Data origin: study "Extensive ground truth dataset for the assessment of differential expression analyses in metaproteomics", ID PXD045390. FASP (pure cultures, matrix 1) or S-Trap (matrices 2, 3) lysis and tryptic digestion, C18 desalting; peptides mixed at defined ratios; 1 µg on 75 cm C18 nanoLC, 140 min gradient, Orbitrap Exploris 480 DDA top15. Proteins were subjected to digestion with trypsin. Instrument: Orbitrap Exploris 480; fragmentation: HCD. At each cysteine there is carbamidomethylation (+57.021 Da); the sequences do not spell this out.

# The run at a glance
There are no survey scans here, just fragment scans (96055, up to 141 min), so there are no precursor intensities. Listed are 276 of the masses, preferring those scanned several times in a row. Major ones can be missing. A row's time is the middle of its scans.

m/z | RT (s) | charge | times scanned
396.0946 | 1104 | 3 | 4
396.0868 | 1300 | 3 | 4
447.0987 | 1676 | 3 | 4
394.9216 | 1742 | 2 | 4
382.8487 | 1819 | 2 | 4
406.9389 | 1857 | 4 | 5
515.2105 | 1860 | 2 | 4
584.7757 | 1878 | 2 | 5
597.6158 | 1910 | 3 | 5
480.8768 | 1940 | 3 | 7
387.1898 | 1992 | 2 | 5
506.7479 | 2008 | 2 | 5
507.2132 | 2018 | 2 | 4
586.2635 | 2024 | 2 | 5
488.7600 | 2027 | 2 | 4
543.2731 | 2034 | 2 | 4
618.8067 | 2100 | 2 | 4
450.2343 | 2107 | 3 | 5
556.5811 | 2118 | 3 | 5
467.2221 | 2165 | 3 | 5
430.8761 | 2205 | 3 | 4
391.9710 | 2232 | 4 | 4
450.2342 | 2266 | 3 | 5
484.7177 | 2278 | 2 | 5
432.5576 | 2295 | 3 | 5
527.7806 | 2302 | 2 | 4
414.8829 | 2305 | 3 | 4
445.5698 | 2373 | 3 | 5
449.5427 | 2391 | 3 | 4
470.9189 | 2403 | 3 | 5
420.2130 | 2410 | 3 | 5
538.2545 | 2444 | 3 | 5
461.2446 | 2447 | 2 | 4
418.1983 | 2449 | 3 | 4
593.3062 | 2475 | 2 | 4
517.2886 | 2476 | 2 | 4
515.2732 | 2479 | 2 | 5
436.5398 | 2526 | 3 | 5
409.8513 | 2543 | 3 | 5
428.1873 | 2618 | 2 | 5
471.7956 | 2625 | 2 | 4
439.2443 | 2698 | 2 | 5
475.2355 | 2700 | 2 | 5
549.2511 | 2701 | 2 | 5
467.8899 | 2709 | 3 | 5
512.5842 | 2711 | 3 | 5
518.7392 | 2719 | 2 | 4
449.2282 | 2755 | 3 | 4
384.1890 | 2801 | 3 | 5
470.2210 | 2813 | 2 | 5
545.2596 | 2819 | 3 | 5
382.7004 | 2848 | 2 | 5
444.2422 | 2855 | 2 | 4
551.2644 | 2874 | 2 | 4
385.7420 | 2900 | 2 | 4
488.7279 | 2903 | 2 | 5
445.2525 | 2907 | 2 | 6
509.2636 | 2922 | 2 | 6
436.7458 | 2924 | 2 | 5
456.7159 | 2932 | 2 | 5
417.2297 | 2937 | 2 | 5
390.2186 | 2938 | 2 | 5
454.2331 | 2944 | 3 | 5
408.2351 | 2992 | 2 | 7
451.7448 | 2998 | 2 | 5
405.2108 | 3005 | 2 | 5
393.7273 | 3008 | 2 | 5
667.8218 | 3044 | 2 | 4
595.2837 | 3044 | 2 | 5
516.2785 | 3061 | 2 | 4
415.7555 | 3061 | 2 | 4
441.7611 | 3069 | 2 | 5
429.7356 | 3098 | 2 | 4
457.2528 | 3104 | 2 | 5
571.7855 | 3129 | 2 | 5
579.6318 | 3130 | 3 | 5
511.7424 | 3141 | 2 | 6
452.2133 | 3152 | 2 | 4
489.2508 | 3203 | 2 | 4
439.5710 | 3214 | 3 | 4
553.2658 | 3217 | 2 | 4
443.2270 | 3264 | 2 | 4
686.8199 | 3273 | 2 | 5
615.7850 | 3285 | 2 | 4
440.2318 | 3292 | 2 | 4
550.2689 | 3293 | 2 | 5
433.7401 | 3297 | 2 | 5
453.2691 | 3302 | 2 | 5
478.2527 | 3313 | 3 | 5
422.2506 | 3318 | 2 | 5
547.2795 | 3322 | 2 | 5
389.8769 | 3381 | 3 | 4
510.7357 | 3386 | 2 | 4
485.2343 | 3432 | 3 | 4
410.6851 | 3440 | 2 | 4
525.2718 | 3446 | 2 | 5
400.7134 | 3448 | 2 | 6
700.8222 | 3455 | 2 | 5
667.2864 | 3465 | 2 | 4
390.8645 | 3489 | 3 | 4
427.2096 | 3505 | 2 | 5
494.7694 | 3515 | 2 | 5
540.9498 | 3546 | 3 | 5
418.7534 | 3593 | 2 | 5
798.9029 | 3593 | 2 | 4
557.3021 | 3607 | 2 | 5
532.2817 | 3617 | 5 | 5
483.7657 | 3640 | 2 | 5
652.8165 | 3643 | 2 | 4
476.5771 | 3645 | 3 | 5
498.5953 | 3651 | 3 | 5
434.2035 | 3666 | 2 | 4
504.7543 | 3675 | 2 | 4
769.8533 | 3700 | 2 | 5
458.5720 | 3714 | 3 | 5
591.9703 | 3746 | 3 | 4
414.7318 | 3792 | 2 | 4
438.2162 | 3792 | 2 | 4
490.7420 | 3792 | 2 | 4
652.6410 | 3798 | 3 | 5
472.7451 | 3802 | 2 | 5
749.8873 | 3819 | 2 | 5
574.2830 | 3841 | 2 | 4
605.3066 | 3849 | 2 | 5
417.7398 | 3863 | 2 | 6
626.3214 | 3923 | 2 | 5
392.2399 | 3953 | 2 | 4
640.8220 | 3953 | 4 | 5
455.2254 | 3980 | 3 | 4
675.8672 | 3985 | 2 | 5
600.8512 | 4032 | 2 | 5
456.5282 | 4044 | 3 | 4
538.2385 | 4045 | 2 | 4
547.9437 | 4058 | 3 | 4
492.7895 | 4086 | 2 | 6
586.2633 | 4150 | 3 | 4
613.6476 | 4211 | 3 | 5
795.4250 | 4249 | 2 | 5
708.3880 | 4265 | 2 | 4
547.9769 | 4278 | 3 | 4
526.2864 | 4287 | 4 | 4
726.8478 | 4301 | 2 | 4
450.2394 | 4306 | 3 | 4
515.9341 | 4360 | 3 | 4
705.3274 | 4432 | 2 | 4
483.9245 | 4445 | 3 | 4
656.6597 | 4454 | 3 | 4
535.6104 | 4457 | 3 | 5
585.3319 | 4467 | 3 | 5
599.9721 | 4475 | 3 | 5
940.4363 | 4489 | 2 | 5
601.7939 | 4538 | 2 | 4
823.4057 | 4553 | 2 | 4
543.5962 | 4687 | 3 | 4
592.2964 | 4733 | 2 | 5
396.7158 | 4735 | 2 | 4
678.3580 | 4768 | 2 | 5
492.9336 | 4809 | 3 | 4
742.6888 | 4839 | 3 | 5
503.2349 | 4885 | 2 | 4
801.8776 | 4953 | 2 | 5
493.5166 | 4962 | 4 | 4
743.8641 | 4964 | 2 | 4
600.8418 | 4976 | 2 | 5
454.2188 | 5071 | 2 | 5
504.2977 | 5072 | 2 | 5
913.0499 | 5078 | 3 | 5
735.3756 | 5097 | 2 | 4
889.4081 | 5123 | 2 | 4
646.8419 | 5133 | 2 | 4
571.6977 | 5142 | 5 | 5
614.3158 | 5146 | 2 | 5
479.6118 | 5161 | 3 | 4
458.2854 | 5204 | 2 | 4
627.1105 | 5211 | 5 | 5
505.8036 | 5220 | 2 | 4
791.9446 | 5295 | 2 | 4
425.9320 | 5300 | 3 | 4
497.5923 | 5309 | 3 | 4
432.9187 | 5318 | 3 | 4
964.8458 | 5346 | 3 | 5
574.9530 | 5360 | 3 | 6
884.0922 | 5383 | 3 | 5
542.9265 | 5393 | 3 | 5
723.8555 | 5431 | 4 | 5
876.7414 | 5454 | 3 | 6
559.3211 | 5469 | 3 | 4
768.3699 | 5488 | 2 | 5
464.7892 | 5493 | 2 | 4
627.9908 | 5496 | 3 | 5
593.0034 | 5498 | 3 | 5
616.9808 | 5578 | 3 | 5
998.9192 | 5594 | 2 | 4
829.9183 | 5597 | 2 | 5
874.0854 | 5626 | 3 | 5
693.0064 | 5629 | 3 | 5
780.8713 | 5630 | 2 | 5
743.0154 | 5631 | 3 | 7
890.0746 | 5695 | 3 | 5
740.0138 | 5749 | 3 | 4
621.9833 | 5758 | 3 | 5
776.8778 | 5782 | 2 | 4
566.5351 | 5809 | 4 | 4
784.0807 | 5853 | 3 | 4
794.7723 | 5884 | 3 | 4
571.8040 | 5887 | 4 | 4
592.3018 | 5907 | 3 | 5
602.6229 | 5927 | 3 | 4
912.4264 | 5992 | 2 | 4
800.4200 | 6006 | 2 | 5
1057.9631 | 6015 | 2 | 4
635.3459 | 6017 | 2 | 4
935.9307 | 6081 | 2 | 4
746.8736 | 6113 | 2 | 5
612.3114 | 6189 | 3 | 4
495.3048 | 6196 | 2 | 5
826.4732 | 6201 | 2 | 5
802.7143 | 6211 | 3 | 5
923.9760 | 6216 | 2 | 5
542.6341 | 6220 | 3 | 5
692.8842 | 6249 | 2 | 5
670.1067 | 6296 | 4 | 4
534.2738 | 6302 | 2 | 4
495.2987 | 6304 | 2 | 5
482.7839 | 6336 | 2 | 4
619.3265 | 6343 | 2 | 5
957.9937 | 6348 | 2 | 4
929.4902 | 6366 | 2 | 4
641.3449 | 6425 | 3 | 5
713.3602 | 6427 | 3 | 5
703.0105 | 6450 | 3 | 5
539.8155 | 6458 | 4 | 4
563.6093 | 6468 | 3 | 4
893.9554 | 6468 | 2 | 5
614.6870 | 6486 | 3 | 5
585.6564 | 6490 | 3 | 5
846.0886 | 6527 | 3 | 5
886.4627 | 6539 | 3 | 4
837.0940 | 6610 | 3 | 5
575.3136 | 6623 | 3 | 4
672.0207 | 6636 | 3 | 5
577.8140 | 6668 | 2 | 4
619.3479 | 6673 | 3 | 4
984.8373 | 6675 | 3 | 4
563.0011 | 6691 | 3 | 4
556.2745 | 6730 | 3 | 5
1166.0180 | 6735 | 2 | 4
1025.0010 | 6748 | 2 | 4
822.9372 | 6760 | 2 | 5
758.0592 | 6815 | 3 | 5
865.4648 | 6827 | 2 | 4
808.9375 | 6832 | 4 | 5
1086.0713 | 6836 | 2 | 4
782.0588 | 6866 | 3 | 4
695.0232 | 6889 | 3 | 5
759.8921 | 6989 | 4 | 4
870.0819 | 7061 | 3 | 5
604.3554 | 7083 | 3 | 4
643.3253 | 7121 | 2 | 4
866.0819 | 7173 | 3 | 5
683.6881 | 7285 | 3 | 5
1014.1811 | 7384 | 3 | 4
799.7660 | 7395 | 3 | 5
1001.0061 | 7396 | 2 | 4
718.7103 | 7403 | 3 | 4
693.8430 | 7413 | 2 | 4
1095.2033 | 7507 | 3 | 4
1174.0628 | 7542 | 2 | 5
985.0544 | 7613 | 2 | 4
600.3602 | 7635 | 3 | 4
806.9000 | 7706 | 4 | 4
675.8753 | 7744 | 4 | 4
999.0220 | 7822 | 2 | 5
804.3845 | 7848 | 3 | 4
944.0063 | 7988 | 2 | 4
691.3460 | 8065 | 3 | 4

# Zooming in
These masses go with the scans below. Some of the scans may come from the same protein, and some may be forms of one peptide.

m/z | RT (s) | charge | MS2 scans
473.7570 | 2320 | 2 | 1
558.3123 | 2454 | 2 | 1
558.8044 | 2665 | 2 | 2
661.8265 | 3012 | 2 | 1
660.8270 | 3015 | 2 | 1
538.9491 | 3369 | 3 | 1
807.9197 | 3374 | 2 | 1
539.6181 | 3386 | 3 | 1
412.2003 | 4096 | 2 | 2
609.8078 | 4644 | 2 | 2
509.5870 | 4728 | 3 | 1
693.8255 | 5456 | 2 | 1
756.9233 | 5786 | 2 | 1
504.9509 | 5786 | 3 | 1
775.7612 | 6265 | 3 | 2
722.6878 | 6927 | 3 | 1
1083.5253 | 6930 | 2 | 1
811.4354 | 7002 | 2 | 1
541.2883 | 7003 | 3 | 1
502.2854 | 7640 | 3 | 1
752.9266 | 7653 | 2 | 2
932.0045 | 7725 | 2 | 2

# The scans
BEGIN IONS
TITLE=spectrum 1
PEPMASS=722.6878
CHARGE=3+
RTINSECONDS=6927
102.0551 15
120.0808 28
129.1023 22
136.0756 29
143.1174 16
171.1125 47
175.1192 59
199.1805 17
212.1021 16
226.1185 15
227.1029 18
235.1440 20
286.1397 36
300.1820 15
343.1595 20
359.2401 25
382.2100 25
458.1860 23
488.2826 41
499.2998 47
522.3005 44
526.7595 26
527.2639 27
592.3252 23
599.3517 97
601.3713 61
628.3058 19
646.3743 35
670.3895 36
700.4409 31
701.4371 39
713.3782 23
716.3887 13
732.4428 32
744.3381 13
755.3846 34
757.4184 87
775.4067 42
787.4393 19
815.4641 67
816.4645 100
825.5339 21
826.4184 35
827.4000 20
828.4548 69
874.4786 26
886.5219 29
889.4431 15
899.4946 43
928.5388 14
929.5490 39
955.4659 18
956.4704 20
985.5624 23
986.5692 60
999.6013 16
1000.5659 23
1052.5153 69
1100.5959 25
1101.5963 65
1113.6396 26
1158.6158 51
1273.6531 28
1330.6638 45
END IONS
First choice: GGPSFTVAMMDATAASAPEVVR via the M+1 peak
P(correct): 90%
Alternative assignments: none close
Protein: Arginine inducible NAD-dependent glutamate dehydrogenase (gdhB, Q1MA37, Rhizobium johnstonii)
Peak annotations: 599.3517: y5, 757.4184: y7, 828.4548: y8, 175.1192: y1, 899.4946: y9, 670.3895: y6, 120.0808: imm. F, 628.3058: b7-H2O, 212.1021: b3, 300.1820: y5++, 102.0551: imm. E

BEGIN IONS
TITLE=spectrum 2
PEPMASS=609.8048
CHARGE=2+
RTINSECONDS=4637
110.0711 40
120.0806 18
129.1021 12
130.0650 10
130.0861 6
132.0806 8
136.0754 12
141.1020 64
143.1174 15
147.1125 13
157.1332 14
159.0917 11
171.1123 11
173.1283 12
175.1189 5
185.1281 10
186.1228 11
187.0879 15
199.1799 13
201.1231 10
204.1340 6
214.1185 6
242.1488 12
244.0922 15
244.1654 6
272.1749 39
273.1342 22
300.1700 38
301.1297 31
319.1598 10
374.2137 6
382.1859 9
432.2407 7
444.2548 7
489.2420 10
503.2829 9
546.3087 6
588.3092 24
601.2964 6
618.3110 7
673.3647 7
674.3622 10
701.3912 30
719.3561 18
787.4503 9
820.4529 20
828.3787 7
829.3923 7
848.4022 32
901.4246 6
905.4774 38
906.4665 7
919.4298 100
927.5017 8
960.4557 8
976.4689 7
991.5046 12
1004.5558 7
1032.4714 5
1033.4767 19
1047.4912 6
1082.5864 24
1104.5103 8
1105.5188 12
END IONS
First choice: LWAETDALDGK
P(correct): 99%
Alternative assignments: none close
Protein: Arginine inducible NAD-dependent glutamate dehydrogenase (gdhB, Q1MA37, Rhizobium johnstonii)
Peak annotations: 919.4298: y9, 272.1749: a2, 300.1700: b2, 848.4022: y8, 719.3561: y7, 147.1125: y1, 129.1021: y1-H2O, 1105.5188: y10, 159.0917: imm. W, 186.1228: y2-H2O, 319.1598: y3, 503.2829: y5, 618.3110: y6, 432.2407: y4, 901.4246: y9-H2O, 204.1340: y2, 601.2964: b5, 130.0861: y1-NH3
Probable second peptide in the scan: ADGAGFIVDAAGR (2+), giving 175.1189: y1, 244.0922: b3, 374.2137: y4, 489.2420: y5, 588.3092: y6, 701.3912: y7, 905.4774: y9

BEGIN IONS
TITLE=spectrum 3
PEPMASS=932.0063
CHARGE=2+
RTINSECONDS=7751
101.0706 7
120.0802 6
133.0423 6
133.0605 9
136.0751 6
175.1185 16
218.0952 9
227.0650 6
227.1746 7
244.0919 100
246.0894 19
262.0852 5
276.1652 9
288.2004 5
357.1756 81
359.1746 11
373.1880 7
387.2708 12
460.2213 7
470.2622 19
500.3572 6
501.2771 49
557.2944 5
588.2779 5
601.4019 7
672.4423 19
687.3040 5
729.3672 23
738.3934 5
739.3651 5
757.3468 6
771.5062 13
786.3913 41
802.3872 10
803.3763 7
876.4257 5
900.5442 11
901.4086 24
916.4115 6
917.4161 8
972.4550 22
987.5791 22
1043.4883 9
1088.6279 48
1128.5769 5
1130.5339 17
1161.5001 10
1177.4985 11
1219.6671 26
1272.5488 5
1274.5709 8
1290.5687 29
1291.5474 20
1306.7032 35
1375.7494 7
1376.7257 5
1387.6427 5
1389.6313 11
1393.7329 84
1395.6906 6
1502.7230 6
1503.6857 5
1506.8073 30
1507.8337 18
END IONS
First choice: DQLLSSMTSEVATLVLR
P(correct): 90%
Alternative assignments: none close
Protein: Arginine inducible NAD-dependent glutamate dehydrogenase (gdhB, Q1MA37, Rhizobium johnstonii)
Peak annotations: 244.0919: b2, 1393.7329: y13, 357.1756: b3, 1088.6279: y10, 1306.7032: y12, 1506.8073: y14, 1219.6671: y11, 987.5791: y9, 470.2622: b4, 672.4423: y6, 175.1185: y1, 771.5062: y7, 387.2708: y3, 900.5442: y8, 601.4019: y5, 227.1746: int(LL), 101.0706: imm. Q, 757.3468: b7-H2O, 227.0650: b2-NH3, 500.3572: y4, 288.2004: y2, 557.2944: b5
Probable second peptide in the scan: NMITGAAQM(ox)DGAILVCSAADGPMPQTR (3+), giving 246.0894: b2, 276.1652: y2, 359.1746: b3, 460.2213: b4, 501.2771: y4, 588.2779: b6, 729.3672: y6, 786.3913: y7, 972.4550: y9, 1043.4883: y10, 1177.4985: b12, 1502.7230: b15

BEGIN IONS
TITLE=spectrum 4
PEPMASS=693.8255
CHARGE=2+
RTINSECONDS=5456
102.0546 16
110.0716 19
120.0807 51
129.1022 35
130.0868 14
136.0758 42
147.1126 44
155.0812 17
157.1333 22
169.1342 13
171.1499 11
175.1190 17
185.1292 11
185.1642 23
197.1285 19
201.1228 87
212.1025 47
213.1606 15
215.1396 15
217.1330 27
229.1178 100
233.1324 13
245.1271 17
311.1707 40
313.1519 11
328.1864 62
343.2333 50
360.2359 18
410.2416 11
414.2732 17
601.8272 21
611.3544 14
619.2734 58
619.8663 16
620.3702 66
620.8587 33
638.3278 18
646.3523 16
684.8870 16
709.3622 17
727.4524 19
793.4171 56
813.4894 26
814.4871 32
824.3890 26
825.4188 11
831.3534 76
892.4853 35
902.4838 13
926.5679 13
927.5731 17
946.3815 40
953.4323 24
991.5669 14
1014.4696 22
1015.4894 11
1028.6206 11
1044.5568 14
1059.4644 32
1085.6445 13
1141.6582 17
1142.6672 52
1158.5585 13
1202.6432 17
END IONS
First choice: DIVIDPDPDMEK
P(correct): 99%
Alternative assignments: none close
Protein: Arginine inducible NAD-dependent glutamate dehydrogenase (gdhB, Q1MA37, Rhizobium johnstonii)
Peak annotations: 229.1178: b2, 201.1228: a2, 831.3534: y7, 328.1864: b3, 619.2734: y5, 147.1126: y1, 946.3815: y8, 129.1022: y1-H2O, 1059.4644: y9, 102.0546: imm. E, 130.0868: y1-NH3
Probable second peptide in the scan: FPGGTLSGALAAPVK (2+), giving 245.1271: b2, 343.2333: y3, 414.2732: y4, 926.5679: y10, 1141.6582: y13

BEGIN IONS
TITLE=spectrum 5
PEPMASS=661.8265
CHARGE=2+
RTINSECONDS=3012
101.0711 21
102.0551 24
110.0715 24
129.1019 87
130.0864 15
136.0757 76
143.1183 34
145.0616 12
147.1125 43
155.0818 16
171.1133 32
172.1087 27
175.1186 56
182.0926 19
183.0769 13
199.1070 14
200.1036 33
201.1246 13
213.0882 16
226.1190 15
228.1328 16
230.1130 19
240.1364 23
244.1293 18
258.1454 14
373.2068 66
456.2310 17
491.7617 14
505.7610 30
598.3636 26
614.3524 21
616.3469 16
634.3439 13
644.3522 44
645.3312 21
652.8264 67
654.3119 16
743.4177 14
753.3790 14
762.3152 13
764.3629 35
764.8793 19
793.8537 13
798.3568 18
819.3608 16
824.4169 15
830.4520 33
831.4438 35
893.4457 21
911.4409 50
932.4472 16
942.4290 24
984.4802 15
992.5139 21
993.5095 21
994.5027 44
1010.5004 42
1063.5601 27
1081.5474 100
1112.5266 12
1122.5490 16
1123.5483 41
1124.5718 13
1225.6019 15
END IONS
First choice: QAEYSQAGLPEK via the M+2 peak
P(correct): 75%
Alternative assignments: none close
Protein: Arginine inducible NAD-dependent glutamate dehydrogenase (gdhB, Q1MA37, Rhizobium johnstonii), if the peptide is right
Peak annotations: 129.1019: y1-H2O, 136.0757: imm. Y, 373.2068: y3, 147.1125: y1, 200.1036: b2, 172.1087: a2, 102.0551: imm. E, 614.3524: y6, 993.5095: y9 iso1, 101.0711: a1, 992.5139: y9, 182.0926: b2-H2O, 130.0864: y1-NH3, 258.1454: y2-H2O, 183.0769: b2-NH3

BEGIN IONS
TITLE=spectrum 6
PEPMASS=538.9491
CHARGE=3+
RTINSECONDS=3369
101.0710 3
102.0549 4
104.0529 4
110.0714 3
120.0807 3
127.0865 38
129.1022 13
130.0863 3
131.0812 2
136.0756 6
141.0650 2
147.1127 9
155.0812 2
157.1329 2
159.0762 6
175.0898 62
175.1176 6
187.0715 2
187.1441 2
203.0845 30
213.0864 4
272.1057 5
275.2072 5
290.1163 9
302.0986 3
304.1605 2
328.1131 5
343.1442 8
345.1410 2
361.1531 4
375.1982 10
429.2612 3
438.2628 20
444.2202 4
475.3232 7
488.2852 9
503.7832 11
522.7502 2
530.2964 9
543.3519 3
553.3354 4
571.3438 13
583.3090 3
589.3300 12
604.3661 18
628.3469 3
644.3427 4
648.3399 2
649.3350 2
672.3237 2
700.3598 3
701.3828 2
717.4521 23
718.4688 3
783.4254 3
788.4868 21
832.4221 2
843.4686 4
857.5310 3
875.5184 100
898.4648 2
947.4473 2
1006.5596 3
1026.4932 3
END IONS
First choice: KVETLPDDQTLAER
P(correct): 90%
Alternative assignments: none close
Protein: Arginine inducible NAD-dependent glutamate dehydrogenase (gdhB, Q1MA37, Rhizobium johnstonii)
Peak annotations: 571.3438: b5, 589.3300: y5, 375.1982: y3, 488.2852: y4, 175.1176: y1, 102.0549: imm. E, 553.3354: b5-H2O, 1026.4932: b9, 700.3598: y6-NH3, 101.0710: imm. Q, 543.3519: a5, 783.4254: b7, 304.1605: y2, 522.7502: y9++, 898.4648: b8, 947.4473: y8, 832.4221: y7

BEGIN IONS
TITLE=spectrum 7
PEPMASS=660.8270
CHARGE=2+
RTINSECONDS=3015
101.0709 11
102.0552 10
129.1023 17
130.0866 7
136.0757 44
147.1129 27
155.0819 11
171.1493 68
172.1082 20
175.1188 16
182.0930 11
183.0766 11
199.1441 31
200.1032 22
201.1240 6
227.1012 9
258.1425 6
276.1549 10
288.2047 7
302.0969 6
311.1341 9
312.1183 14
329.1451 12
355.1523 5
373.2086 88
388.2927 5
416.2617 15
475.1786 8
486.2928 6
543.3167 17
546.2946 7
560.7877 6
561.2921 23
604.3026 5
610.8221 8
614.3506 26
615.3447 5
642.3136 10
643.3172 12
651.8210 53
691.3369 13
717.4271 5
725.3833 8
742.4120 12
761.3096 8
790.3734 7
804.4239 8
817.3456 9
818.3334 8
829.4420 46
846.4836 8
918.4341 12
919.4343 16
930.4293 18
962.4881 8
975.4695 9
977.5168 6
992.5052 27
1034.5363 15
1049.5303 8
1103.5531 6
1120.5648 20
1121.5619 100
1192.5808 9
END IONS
First choice: QAEYSQAGLPEK
P(correct): 99%
Alternative assignments: none close
Protein: Arginine inducible NAD-dependent glutamate dehydrogenase (gdhB, Q1MA37, Rhizobium johnstonii)
Peak annotations: 373.2086: y3, 651.8210: prec-H2O++, 829.4420: y8, 136.0757: imm. Y, 992.5052: y9, 147.1129: y1, 614.3506: y6, 200.1032: b2, 172.1082: a2, 930.4293: b9-H2O, 543.3167: y5, 129.1023: y1-H2O, 312.1183: b3-NH3, 742.4120: y7, 329.1451: b3, 101.0709: a1, 182.0930: b2-H2O, 183.0766: b2-NH3, 276.1549: y2, 102.0552: imm. E, 227.1012: int(PE), 817.3456: b8-H2O, 311.1341: b3-H2O, 1192.5808: y11, 725.3833: y7-NH3, 761.3096: b7-NH3, 475.1786: b4-NH3, 818.3334: b8-NH3, 130.0866: y1-NH3, 258.1425: y2-H2O, 486.2928: y4
Probable second peptide in the scan: LSASGTLSTAQER (2+), giving 175.1188: y1, 201.1240: b2, 604.3026: y5, 691.3369: y6, 804.4239: y7, 962.4881: y9, 1120.5648: y11

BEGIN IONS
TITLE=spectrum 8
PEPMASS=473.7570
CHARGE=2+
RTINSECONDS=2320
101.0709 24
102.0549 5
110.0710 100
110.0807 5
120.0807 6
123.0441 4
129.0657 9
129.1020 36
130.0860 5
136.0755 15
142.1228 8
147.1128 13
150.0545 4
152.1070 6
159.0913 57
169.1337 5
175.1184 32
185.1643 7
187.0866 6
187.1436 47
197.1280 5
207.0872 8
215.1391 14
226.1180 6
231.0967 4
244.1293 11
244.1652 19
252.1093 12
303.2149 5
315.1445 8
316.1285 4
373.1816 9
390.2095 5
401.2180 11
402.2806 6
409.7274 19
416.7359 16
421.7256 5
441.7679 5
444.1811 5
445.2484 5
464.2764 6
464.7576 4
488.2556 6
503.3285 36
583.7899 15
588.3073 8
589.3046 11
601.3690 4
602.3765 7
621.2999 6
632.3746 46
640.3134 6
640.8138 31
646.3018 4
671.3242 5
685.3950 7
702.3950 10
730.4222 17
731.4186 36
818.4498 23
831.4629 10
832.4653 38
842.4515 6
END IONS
First choice: GAWETVKR
P(correct): 99%
Alternative assignments: none close
Protein: Arginine inducible NAD-dependent glutamate dehydrogenase (gdhB, Q1MA37, Rhizobium johnstonii)
Peak annotations: 159.0913: imm. W, 632.3746: y5, 503.3285: y4, 175.1184: y1, 101.0709: a2, 818.4498: y6, 409.7274: y6++, 401.2180: y6-NH3++, 129.0657: b2, 315.1445: b3, 402.2806: y3, 303.2149: y2, 102.0549: imm. E, 445.2484: y7++, 444.1811: b4, 464.7576: prec-H2O++

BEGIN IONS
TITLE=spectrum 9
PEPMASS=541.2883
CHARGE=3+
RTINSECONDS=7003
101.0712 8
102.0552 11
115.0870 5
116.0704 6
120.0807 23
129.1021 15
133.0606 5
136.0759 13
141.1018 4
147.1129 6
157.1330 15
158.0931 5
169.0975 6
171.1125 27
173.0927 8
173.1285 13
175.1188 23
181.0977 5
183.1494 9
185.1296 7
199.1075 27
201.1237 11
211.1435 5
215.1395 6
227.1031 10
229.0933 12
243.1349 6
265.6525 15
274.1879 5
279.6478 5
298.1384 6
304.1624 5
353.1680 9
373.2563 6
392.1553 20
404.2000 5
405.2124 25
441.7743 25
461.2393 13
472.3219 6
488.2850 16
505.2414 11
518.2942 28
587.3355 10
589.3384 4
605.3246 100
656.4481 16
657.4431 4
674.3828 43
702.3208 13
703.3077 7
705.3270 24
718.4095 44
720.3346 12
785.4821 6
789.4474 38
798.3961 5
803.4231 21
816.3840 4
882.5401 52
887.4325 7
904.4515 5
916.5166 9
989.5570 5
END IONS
First choice: NNYLQSLAISLTER
P(correct): 99%
Alternative assignments: none close
Protein: Arginine inducible NAD-dependent glutamate dehydrogenase (gdhB, Q1MA37, Rhizobium johnstonii)
Peak annotations: 605.3246: y5, 718.4095: y6, 789.4474: y7, 518.2942: y4, 405.2124: y3, 175.1188: y1, 392.1553: b3, 157.1330: int(LA-CO), 136.0759: imm. Y, 702.3208: b6-H2O, 173.1285: int(SL-CO), 720.3346: b6, 229.0933: b2, 201.1237: int(SL), 505.2414: b4, 102.0552: imm. E, 101.0712: imm. Q, 185.1296: int(LA), 887.4325: b8-NH3, 703.3077: b6-NH3, 215.1395: int(LT), 989.5570: y9, 158.0931: y1-NH3, 904.4515: b8, 304.1624: y2, 816.3840: b7-NH3

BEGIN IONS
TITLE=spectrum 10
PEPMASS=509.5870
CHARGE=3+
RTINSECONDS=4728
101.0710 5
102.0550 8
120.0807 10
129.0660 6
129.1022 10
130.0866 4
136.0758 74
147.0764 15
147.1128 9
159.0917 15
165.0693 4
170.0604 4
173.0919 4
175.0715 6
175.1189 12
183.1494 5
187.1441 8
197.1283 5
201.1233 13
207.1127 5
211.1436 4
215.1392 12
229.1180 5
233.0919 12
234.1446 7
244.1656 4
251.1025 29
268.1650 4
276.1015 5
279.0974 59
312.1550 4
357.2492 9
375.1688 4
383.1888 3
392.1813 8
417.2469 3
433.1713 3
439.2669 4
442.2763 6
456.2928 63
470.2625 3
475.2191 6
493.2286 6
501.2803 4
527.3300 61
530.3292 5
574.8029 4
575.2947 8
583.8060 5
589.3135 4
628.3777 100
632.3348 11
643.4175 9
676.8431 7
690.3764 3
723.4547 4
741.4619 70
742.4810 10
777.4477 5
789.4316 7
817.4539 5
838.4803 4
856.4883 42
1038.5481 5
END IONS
First choice: SSWQDFDKSVLSK
P(correct): 90%
Alternative assignments: none close
Protein: Arginine inducible NAD-dependent glutamate dehydrogenase (gdhB, Q1MA37, Rhizobium johnstonii)
Peak annotations: 147.0764: a2, 159.0917: imm. W, 215.1392: y4-NH3++, 120.0807: imm. F, 129.1022: y1-H2O, 147.1128: y1, 643.4175: y6-H2O, 575.2947: y10-NH3++, 676.8431: y11++, 234.1446: y2, 175.0715: b2, 101.0710: imm. Q, 1038.5481: y9, 583.8060: y10++, 130.0866: y1-NH3, 574.8029: y10-H2O++
Probable second peptide in the scan: YDLTAPLAR (2+), giving 175.1189: y1, 279.0974: b2, 392.1813: b3, 456.2928: y4, 493.2286: b4, 527.3300: y5, 628.3777: y6, 741.4619: y7, 856.4883: y8

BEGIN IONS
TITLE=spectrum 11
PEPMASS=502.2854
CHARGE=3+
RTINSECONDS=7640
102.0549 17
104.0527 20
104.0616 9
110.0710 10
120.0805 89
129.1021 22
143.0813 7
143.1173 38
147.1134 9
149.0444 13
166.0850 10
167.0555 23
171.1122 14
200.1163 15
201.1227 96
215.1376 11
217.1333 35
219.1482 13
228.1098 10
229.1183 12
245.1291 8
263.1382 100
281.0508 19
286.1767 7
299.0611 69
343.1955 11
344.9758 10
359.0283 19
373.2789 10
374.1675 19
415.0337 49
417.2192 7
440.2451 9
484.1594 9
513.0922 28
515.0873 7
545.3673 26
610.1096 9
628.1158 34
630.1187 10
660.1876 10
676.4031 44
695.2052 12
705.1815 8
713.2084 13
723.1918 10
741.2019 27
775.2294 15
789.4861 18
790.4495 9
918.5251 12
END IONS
First choice: AVATPFEIMTAILK
P(correct): 99%
Alternative assignments: none close
Protein: Arginine inducible NAD-dependent glutamate dehydrogenase (gdhB, Q1MA37, Rhizobium johnstonii)
Peak annotations: 120.0805: imm. F, 676.4031: y6, 143.1173: a2, 545.3673: y5, 129.1021: y1-H2O, 104.0527: imm. M, 374.1675: int(PFE), 789.4861: y7, 102.0549: imm. E, 171.1122: b2, 918.5251: y8, 343.1955: b4, 373.2789: y3, 440.2451: b5, 147.1134: y1, 286.1767: int(TAI)

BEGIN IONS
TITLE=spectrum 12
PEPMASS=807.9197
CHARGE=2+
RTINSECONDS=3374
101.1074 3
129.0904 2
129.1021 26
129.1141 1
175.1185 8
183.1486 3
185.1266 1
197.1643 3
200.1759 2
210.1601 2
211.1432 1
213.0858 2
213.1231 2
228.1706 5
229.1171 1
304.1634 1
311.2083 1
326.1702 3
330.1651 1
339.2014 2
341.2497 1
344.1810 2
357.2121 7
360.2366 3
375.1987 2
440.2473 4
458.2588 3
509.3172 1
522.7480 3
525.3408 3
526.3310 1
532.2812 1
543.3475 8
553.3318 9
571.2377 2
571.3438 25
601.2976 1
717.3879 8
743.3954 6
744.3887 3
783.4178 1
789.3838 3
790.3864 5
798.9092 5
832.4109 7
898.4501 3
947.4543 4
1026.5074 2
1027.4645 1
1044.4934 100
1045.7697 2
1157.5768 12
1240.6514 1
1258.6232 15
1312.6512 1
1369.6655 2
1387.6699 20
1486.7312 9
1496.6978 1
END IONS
Same neutral mass as scan 6, at another charge and at about the same time. Recurring here: scan 6's b8, b9, y1, y2, y3, y7, y8 and y9++.
First choice: KVETLPDDQTLAER
P(correct): 99%
Alternative assignments: none close
Protein: Arginine inducible NAD-dependent glutamate dehydrogenase (gdhB, Q1MA37, Rhizobium johnstonii)
Peak annotations: 1044.4934: y9, 571.3438: b5, 1387.6699: y12, 1258.6232: y11, 1157.5768: y10, 553.3318: b5-H2O, 1486.7312: y13, 175.1185: y1, 543.3475: a5, 717.3879: y6, 357.2121: b3, 832.4109: y7, 228.1706: b2, 798.9092: prec-H2O++, 947.4543: y8, 440.2473: b4-H2O, 522.7480: y9++, 101.1074: a1, 326.1702: int(LPD), 458.2588: b4, 898.4501: b8, 339.2014: b3-H2O, 1369.6655: y12-H2O, 375.1987: y3, 210.1601: b2-H2O, 200.1759: a2, 344.1810: int(ETL), 213.0858: int(PD), 1026.5074: b9, 783.4178: b7, 129.1141: imm. R, 330.1651: int(VET), 229.1171: int(VE), 211.1432: b2-NH3, 1240.6514: b11, 1027.4645: y9-NH3, 185.1266: int(LA), 304.1634: y2

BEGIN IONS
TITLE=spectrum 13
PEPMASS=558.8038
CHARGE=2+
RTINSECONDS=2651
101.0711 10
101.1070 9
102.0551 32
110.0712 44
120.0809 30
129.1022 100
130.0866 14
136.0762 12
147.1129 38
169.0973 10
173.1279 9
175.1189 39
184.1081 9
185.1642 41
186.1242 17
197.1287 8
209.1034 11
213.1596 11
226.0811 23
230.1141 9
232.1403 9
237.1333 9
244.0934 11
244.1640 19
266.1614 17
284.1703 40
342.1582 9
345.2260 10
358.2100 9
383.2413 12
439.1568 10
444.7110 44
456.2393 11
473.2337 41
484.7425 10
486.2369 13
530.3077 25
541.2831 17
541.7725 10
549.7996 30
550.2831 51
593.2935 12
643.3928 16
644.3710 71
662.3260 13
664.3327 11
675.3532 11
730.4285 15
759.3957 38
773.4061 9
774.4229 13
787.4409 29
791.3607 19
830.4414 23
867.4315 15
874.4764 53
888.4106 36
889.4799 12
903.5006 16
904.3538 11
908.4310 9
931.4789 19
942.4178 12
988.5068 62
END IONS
First choice: KGTAN(deam)GLELGR
P(correct): 99%
Alternative assignments: none close
Protein: Arginine inducible NAD-dependent glutamate dehydrogenase (gdhB, Q1MA37, Rhizobium johnstonii)
Peak annotations: 644.3710: y6, 988.5068: y10, 550.2831: prec-NH3++, 473.2337: b5, 175.1189: y1, 759.3957: y7, 102.0551: imm. E, 549.7996: prec-H2O++, 830.4414: y8, 931.4789: y9, 186.1242: b2, 486.2369: y10-NH3++, 244.0934: int(AN(deam)G), 345.2260: y3, 169.0973: b2-NH3, 101.1070: a1, 230.1141: int(GTA), 358.2100: b4, 232.1403: y2

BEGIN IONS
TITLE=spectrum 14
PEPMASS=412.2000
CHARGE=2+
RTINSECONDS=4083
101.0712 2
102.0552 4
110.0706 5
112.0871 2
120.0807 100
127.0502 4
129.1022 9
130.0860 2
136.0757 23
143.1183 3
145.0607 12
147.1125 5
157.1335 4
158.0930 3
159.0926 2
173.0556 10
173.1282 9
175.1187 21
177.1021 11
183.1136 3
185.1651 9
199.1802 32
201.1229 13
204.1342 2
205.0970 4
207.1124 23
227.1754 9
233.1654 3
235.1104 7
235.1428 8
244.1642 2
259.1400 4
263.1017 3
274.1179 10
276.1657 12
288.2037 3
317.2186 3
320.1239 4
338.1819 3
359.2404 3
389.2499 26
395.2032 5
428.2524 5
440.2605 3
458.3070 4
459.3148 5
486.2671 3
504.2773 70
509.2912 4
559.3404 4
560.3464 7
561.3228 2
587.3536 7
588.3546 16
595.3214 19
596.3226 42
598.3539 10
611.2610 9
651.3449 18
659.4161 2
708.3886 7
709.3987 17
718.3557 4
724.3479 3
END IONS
First choice: DGFDLTR
P(correct): 95%
Alternative assignments: none close
Protein: Arginine inducible NAD-dependent glutamate dehydrogenase (gdhB, Q1MA37, Rhizobium johnstonii)
Peak annotations: 120.0807: imm. F, 504.2773: y4, 389.2499: y3, 175.1187: y1, 651.3449: y5, 276.1657: y2, 145.0607: a2, 177.1021: int(GF-CO), 173.0556: b2, 259.1400: y2-NH3, 320.1239: b3, 205.0970: int(GF), 263.1017: int(FD), 158.0930: y1-NH3, 486.2671: y4-H2O, 112.0871: imm. R-NH3

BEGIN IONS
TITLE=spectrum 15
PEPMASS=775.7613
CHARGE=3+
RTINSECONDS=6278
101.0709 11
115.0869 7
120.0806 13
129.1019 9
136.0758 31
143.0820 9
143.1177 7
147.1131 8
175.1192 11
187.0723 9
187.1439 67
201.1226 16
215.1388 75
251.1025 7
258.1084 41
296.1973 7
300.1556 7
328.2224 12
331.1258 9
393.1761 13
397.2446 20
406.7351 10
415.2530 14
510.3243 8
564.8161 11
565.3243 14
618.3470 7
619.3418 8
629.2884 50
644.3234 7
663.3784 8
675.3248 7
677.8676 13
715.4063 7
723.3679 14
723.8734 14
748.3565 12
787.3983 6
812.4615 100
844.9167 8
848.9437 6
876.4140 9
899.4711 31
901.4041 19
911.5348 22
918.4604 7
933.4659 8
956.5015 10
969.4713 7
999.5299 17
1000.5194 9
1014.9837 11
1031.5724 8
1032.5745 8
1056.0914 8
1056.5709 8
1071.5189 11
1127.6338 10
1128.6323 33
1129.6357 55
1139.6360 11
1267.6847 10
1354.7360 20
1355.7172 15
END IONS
First choice: TLLSITDNISGADIVPPKDTVR
P(correct): 99%
Alternative assignments: none close
Protein: Arginine inducible NAD-dependent glutamate dehydrogenase (gdhB, Q1MA37, Rhizobium johnstonii)
Peak annotations: 812.4615: y7, 215.1388: b2, 187.1439: a2, 899.4711: y17++, 911.5348: y8, 397.2446: b4-H2O, 1354.7360: y13, 999.5299: y19++, 201.1226: int(LS), 415.2530: b4, 677.8676: y13++, 328.2224: b3, 175.1192: y1, 1139.6360: y10, 406.7351: y7++, 1267.6847: y12, 331.1258: int(TDN), 187.0723: int(AD), 510.3243: b5-H2O, 715.4063: y6, 618.3470: y5, 300.1556: int(ADI), 848.9437: y16++

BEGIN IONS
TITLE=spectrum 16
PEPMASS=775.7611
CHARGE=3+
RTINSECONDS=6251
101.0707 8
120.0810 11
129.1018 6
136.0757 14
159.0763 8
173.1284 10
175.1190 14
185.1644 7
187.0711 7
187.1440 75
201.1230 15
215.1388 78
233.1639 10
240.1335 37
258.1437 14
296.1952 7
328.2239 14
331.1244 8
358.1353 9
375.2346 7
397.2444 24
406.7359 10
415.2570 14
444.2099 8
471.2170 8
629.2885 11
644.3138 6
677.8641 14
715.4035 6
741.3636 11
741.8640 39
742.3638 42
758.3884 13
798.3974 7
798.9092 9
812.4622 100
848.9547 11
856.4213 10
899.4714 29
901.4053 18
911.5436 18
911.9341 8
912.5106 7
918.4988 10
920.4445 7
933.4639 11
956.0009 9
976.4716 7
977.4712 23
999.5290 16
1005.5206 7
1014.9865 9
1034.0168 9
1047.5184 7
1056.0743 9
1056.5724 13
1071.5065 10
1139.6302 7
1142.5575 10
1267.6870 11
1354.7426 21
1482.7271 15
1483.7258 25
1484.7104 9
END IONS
The same precursor as scan 15 and at about the same time. Shared peaks include that scan's y8, y10, y12, y13, y13++, y16++, y17++ and y19++.
First choice: TLLSITDNISGADIVPPKDTVR
P(correct): 99%
Alternative assignments: none close
Protein: Arginine inducible NAD-dependent glutamate dehydrogenase (gdhB, Q1MA37, Rhizobium johnstonii)
Peak annotations: 812.4622: y7, 215.1388: b2, 187.1440: a2, 240.1335: int(ISG-H2O), 899.4714: y17++, 397.2444: b4-H2O, 1354.7426: y13, 911.5436: y8, 999.5290: y19++, 201.1230: int(LS), 175.1190: y1, 258.1437: int(ISG), 328.2239: b3, 415.2570: b4, 677.8641: y13++, 1056.5724: y20++ iso1, 1267.6870: y12, 848.9547: y16++, 406.7359: y7++, 173.1284: int(LS-CO), 918.4988: b18++, 956.0009: y18++, 1056.0743: y20++, 331.1244: int(TDN), 444.2099: int(ITDN), 159.0763: int(AD-CO), 187.0711: int(AD), 1139.6302: y10, 375.2346: y3, 715.4035: y6

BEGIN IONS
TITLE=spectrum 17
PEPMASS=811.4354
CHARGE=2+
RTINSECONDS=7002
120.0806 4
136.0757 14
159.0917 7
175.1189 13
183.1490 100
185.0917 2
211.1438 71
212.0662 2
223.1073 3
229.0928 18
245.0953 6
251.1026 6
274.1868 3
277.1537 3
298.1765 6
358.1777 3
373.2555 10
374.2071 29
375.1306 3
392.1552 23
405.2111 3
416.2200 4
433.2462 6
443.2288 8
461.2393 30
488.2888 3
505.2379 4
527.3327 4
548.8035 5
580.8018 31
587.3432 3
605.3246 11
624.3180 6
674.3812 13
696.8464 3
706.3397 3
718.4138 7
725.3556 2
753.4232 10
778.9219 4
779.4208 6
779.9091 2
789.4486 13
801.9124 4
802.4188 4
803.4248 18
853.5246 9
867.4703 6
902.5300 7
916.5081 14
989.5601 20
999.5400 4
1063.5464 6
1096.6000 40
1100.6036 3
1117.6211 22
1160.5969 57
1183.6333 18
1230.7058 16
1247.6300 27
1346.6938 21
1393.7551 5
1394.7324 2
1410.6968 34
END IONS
The same neutral mass as scan 9, in a different charge state and at about the same time. Recurring here: that scan's b3, b4, y1, y3, y5, y6, y7 and y9.
First choice: NNYLQSLAISLTER
P(correct): 99%
Alternative assignments: none close
Protein: Arginine inducible NAD-dependent glutamate dehydrogenase (gdhB, Q1MA37, Rhizobium johnstonii)
Peak annotations: 392.1552: b3, 1117.6211: y10, 989.5601: y9, 229.0928: b2, 1230.7058: y11, 136.0757: imm. Y, 789.4486: y7, 175.1189: y1, 605.3246: y5, 902.5300: y8, 718.4138: y6, 1393.7551: y12, 802.4188: prec-H2O++, 505.2379: b4, 375.1306: b3-NH3, 405.2111: y3, 1100.6036: y10-NH3, 212.0662: b2-NH3
Probable second peptide in the scan: SSSDLFVSAEGAEWVNPEPGVVR (3+), giving 274.1868: y2, 373.2555: y3, 527.3327: y5, 753.4232: y7, 867.4703: y8

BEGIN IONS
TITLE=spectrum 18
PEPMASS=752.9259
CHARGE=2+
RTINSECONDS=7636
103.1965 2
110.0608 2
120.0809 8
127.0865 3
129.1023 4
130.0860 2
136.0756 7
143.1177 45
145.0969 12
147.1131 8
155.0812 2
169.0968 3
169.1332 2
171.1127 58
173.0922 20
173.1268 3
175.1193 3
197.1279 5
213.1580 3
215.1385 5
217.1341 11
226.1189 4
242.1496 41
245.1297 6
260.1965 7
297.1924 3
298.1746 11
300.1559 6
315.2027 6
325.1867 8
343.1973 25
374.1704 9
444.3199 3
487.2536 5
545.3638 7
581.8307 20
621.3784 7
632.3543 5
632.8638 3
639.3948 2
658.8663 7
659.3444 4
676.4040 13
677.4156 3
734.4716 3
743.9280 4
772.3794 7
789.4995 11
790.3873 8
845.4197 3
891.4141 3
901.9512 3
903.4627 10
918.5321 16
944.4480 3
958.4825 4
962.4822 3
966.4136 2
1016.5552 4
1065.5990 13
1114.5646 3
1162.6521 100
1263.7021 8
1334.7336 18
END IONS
The same neutral mass as scan 11, at another charge and at about the same time. The peaks in common include that scan's b2, b4, y1, y5, y6 and y8.
First choice: AVATPFEIMTAILK
P(correct): 99%
Alternative assignments: none close
Protein: Arginine inducible NAD-dependent glutamate dehydrogenase (gdhB, Q1MA37, Rhizobium johnstonii)
Peak annotations: 1162.6521: y10, 171.1127: b2, 143.1177: a2, 242.1496: b3, 343.1973: b4, 173.0922: int(AT), 581.8307: y10++, 1334.7336: y12, 918.5321: y8, 676.4040: y6, 1065.5990: y9, 145.0969: int(AT-CO), 217.1341: int(PF-CO), 374.1704: int(PFE), 147.1131: y1, 1263.7021: y11, 325.1867: b4-H2O, 120.0809: imm. F, 658.8663: y12-H2O++, 545.3638: y5, 260.1965: y2, 245.1297: int(PF), 315.2027: a4, 632.3543: y11++, 487.2536: int(PFEI), 129.1023: y1-H2O, 444.3199: y4, 1114.5646: b11-H2O, 155.0812: int(AT-H2O), 130.0860: y1-NH3

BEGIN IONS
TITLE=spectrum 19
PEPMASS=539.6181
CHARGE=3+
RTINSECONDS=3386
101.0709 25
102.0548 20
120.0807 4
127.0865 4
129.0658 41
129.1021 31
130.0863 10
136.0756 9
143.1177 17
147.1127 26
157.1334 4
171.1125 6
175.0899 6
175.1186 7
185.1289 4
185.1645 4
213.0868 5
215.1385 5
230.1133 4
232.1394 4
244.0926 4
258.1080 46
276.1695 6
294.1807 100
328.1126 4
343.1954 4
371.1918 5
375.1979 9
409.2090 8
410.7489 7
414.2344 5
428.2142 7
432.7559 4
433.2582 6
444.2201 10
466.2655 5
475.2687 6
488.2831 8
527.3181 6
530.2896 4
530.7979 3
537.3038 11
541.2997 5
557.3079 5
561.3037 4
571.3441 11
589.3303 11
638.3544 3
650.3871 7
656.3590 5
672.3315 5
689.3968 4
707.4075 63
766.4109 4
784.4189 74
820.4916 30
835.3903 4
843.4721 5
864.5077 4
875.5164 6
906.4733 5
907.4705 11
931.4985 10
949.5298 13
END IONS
First choice: KVETLPDDQTLAER via the M+2 peak
P(correct): 70%
Alternative assignments: none close
Protein: Arginine inducible NAD-dependent glutamate dehydrogenase (gdhB, Q1MA37, Rhizobium johnstonii), if the peptide is right
Peak annotations: 101.0709: imm. Q, 102.0548: imm. E, 571.3441: b5, 589.3303: y5, 375.1979: y3, 488.2831: y4, 650.3871: b6-H2O, 175.1186: y1

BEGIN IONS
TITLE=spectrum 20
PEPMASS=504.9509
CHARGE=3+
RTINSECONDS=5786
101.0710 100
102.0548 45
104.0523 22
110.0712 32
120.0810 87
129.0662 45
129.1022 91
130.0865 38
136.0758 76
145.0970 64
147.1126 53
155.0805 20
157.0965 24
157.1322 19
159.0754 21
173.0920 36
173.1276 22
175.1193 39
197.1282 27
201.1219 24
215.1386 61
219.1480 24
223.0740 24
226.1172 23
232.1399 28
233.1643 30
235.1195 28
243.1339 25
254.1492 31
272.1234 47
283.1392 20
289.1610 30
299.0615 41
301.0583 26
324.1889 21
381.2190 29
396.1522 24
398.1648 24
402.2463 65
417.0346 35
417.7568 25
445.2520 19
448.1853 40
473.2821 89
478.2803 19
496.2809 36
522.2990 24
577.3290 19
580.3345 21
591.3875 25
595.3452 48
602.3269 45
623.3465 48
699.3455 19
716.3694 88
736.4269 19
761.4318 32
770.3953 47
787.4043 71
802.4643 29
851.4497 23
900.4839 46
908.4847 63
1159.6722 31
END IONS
First choice: EIVATVLANEAINR
P(correct): 99%
Alternative assignments: none close
Protein: Arginine inducible NAD-dependent glutamate dehydrogenase (gdhB, Q1MA37, Rhizobium johnstonii)
Peak annotations: 473.2821: y4, 716.3694: y6, 787.4043: y7, 402.2463: y3, 215.1386: a2, 595.3452: b6-H2O, 900.4839: y8, 102.0548: a1, 602.3269: y5, 175.1193: y1, 496.2809: b5-H2O, 289.1610: y2, 243.1339: b2, 324.1889: b3-H2O, 699.3455: y6-NH3

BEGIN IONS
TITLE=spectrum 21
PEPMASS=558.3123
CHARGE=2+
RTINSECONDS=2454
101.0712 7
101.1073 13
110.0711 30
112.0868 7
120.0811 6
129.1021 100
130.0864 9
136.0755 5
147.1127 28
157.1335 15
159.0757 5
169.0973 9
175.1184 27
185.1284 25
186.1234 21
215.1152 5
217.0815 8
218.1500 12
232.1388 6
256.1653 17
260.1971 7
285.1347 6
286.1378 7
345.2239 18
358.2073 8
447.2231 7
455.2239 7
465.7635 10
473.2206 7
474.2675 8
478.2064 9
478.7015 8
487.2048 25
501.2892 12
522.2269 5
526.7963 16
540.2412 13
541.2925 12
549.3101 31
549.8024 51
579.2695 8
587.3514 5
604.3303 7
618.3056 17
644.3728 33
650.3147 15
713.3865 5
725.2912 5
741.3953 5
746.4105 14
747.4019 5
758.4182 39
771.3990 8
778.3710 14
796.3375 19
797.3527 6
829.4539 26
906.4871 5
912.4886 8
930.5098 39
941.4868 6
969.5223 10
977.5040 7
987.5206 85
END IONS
Against scan 13, this peptide measures about 0.98 Da lighter. The peaks in common include scan 13's b2, b4, y1, y2, y3 and y6. Moved by the same mass: scan 13's y7 to 758.4182, y8 to 829.4539, y9 to 930.5098, y10 to 987.5206.
First choice: KGTANGLELGR
P(correct): 99%
Alternative assignments: none close
Protein: Arginine inducible NAD-dependent glutamate dehydrogenase (gdhB, Q1MA37, Rhizobium johnstonii)
Peak annotations: 987.5206: y10, 549.8024: prec-NH3++, 930.5098: y9, 758.4182: y7, 644.3728: y6, 549.3101: prec-H2O++, 175.1184: y1, 829.4539: y8, 186.1234: b2, 345.2239: y3, 101.1073: a1, 969.5223: y10-H2O, 169.0973: b2-NH3, 771.3990: b8, 358.2073: b4, 912.4886: y9-H2O, 474.2675: y4, 112.0868: imm. R-NH3, 455.2239: b5-NH3, 232.1388: y2, 741.3953: y7-NH3, 215.1152: y2-NH3, 587.3514: y5, 159.0757: int(GT)

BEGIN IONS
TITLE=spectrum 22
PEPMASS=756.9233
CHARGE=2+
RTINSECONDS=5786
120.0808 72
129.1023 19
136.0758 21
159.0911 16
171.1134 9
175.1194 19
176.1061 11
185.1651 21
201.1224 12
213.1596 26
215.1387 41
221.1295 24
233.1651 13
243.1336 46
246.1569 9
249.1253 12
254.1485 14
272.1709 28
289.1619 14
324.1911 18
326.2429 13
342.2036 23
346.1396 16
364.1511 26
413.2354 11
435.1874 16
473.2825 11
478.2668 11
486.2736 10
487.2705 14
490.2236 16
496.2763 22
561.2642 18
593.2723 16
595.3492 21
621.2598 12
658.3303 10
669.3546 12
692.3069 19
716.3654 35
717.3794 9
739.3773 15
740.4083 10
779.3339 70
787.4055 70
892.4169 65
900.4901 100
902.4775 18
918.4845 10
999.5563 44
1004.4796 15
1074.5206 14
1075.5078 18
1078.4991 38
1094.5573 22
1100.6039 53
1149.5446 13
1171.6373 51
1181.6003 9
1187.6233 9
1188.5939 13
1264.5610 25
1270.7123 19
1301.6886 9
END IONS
The same neutral mass as scan 20, in a different charge state and at about the same time. Shared peaks include that scan's b2, y1, y2, y4, y6, y7 and y8.
First choice: EIVATVLANEAINR
P(correct): 99%
Alternative assignments: none close
Protein: Arginine inducible NAD-dependent glutamate dehydrogenase (gdhB, Q1MA37, Rhizobium johnstonii)
Peak annotations: 900.4901: y8, 787.4055: y7, 1100.6039: y10, 1171.6373: y11, 243.1336: b2, 999.5563: y9, 215.1387: a2, 716.3654: y6, 213.1596: int(IV), 342.2036: b3, 496.2763: b5-H2O, 185.1651: int(IV-CO), 595.3492: b6-H2O, 1270.7123: y12, 175.1194: y1, 324.1911: b3-H2O, 289.1619: y2, 201.1224: int(TV), 413.2354: b4, 473.2825: y4, 171.1134: int(VA)
Probable second peptide in the scan: FTDAWLSMAGNGDK (2+), giving 249.1253: b2, 364.1511: b3, 435.1874: b4, 490.2236: y5, 561.2642: y6, 692.3069: y7, 779.3339: y8, 892.4169: y9, 1078.4991: y10, 1264.5610: y12

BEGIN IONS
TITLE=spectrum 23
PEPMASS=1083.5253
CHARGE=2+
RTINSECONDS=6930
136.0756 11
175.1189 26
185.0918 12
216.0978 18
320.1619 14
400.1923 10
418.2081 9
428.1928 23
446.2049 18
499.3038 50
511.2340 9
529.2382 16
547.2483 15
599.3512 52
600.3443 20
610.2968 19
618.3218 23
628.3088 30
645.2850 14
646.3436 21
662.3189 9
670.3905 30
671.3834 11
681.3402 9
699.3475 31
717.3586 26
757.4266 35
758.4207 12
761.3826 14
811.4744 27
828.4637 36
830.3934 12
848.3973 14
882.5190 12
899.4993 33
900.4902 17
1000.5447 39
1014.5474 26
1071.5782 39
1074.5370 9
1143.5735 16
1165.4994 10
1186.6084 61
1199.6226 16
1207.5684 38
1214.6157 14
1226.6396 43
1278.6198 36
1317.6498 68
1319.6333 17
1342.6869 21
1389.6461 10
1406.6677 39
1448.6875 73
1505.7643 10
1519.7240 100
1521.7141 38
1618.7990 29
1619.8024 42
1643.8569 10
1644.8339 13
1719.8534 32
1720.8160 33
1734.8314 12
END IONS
First choice: GGPSFTVAMMDATAASAPEVVR via the M+1 peak
P(correct): 99%
Alternative assignments: none close
Protein: Arginine inducible NAD-dependent glutamate dehydrogenase (gdhB, Q1MA37, Rhizobium johnstonii)
Peak annotations: 1519.7240: y15, 1448.6875: y14, 1317.6498: y13, 1186.6084: y12, 599.3512: y5, 1619.8024: y16 iso1, 1000.5447: y10, 1071.5782: y11, 828.4637: y8, 757.4266: y7, 899.4993: y9, 1719.8534: y17, 699.3475: b8-H2O, 670.3905: y6, 628.3088: b7-H2O, 1618.7990: y16, 717.3586: b8, 175.1189: y1, 428.1928: b5-H2O, 446.2049: b5, 529.2382: b6-H2O, 547.2483: b6, 848.3973: b9, 830.3934: b9-H2O, 185.0918: int(PS), 1165.4994: b12, 418.2081: a5

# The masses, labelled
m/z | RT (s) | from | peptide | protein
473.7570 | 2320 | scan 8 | GAWETVKR | gdhB
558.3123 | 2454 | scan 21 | KGTANGLELGR | gdhB
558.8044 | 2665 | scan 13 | KGTAN(deam)GLELGR | gdhB
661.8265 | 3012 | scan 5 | QAEYSQAGLPEK via the M+2 peak (uncertain) | gdhB, if the peptide is right
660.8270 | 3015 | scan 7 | QAEYSQAGLPEK | gdhB
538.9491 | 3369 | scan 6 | KVETLPDDQTLAER | gdhB
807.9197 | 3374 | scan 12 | KVETLPDDQTLAER | gdhB
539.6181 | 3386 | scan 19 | KVETLPDDQTLAER via the M+2 peak (uncertain) | gdhB, if the peptide is right
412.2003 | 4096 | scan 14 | DGFDLTR | gdhB
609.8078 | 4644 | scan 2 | LWAETDALDGK | gdhB
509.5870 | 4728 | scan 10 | SSWQDFDKSVLSK | gdhB
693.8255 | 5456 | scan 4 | DIVIDPDPDMEK | gdhB
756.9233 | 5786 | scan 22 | EIVATVLANEAINR | gdhB
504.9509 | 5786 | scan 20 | EIVATVLANEAINR | gdhB
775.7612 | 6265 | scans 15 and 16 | TLLSITDNISGADIVPPKDTVR | gdhB
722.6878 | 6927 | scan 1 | GGPSFTVAMMDATAASAPEVVR via the M+1 peak | gdhB
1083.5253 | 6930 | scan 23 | GGPSFTVAMMDATAASAPEVVR via the M+1 peak | gdhB
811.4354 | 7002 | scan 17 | NNYLQSLAISLTER | gdhB
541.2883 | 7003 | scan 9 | NNYLQSLAISLTER | gdhB
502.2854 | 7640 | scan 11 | AVATPFEIMTAILK | gdhB
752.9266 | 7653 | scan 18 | AVATPFEIMTAILK | gdhB
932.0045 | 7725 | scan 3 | DQLLSSMTSEVATLVLR | gdhB

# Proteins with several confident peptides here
- Scans 1, 2, 3, 4, 6, 7, 8, 9, 10, 11, 12, 13, 14, 15, 16, 17, 18, 20, 21, 22 and 23: 14 peptides of Arginine inducible NAD-dependent glutamate dehydrogenase (gdhB, Q1MA37, Rhizobium johnstonii). These scans cover residues 866-887, 944-951, 998-1009, 1023-1035, 1062-1075, 1182-1223, 1237-1250, 1316-1351, 1358-1375 and 1439-1450 of its 1592 residues. Scans 5 and 19 may belong here too.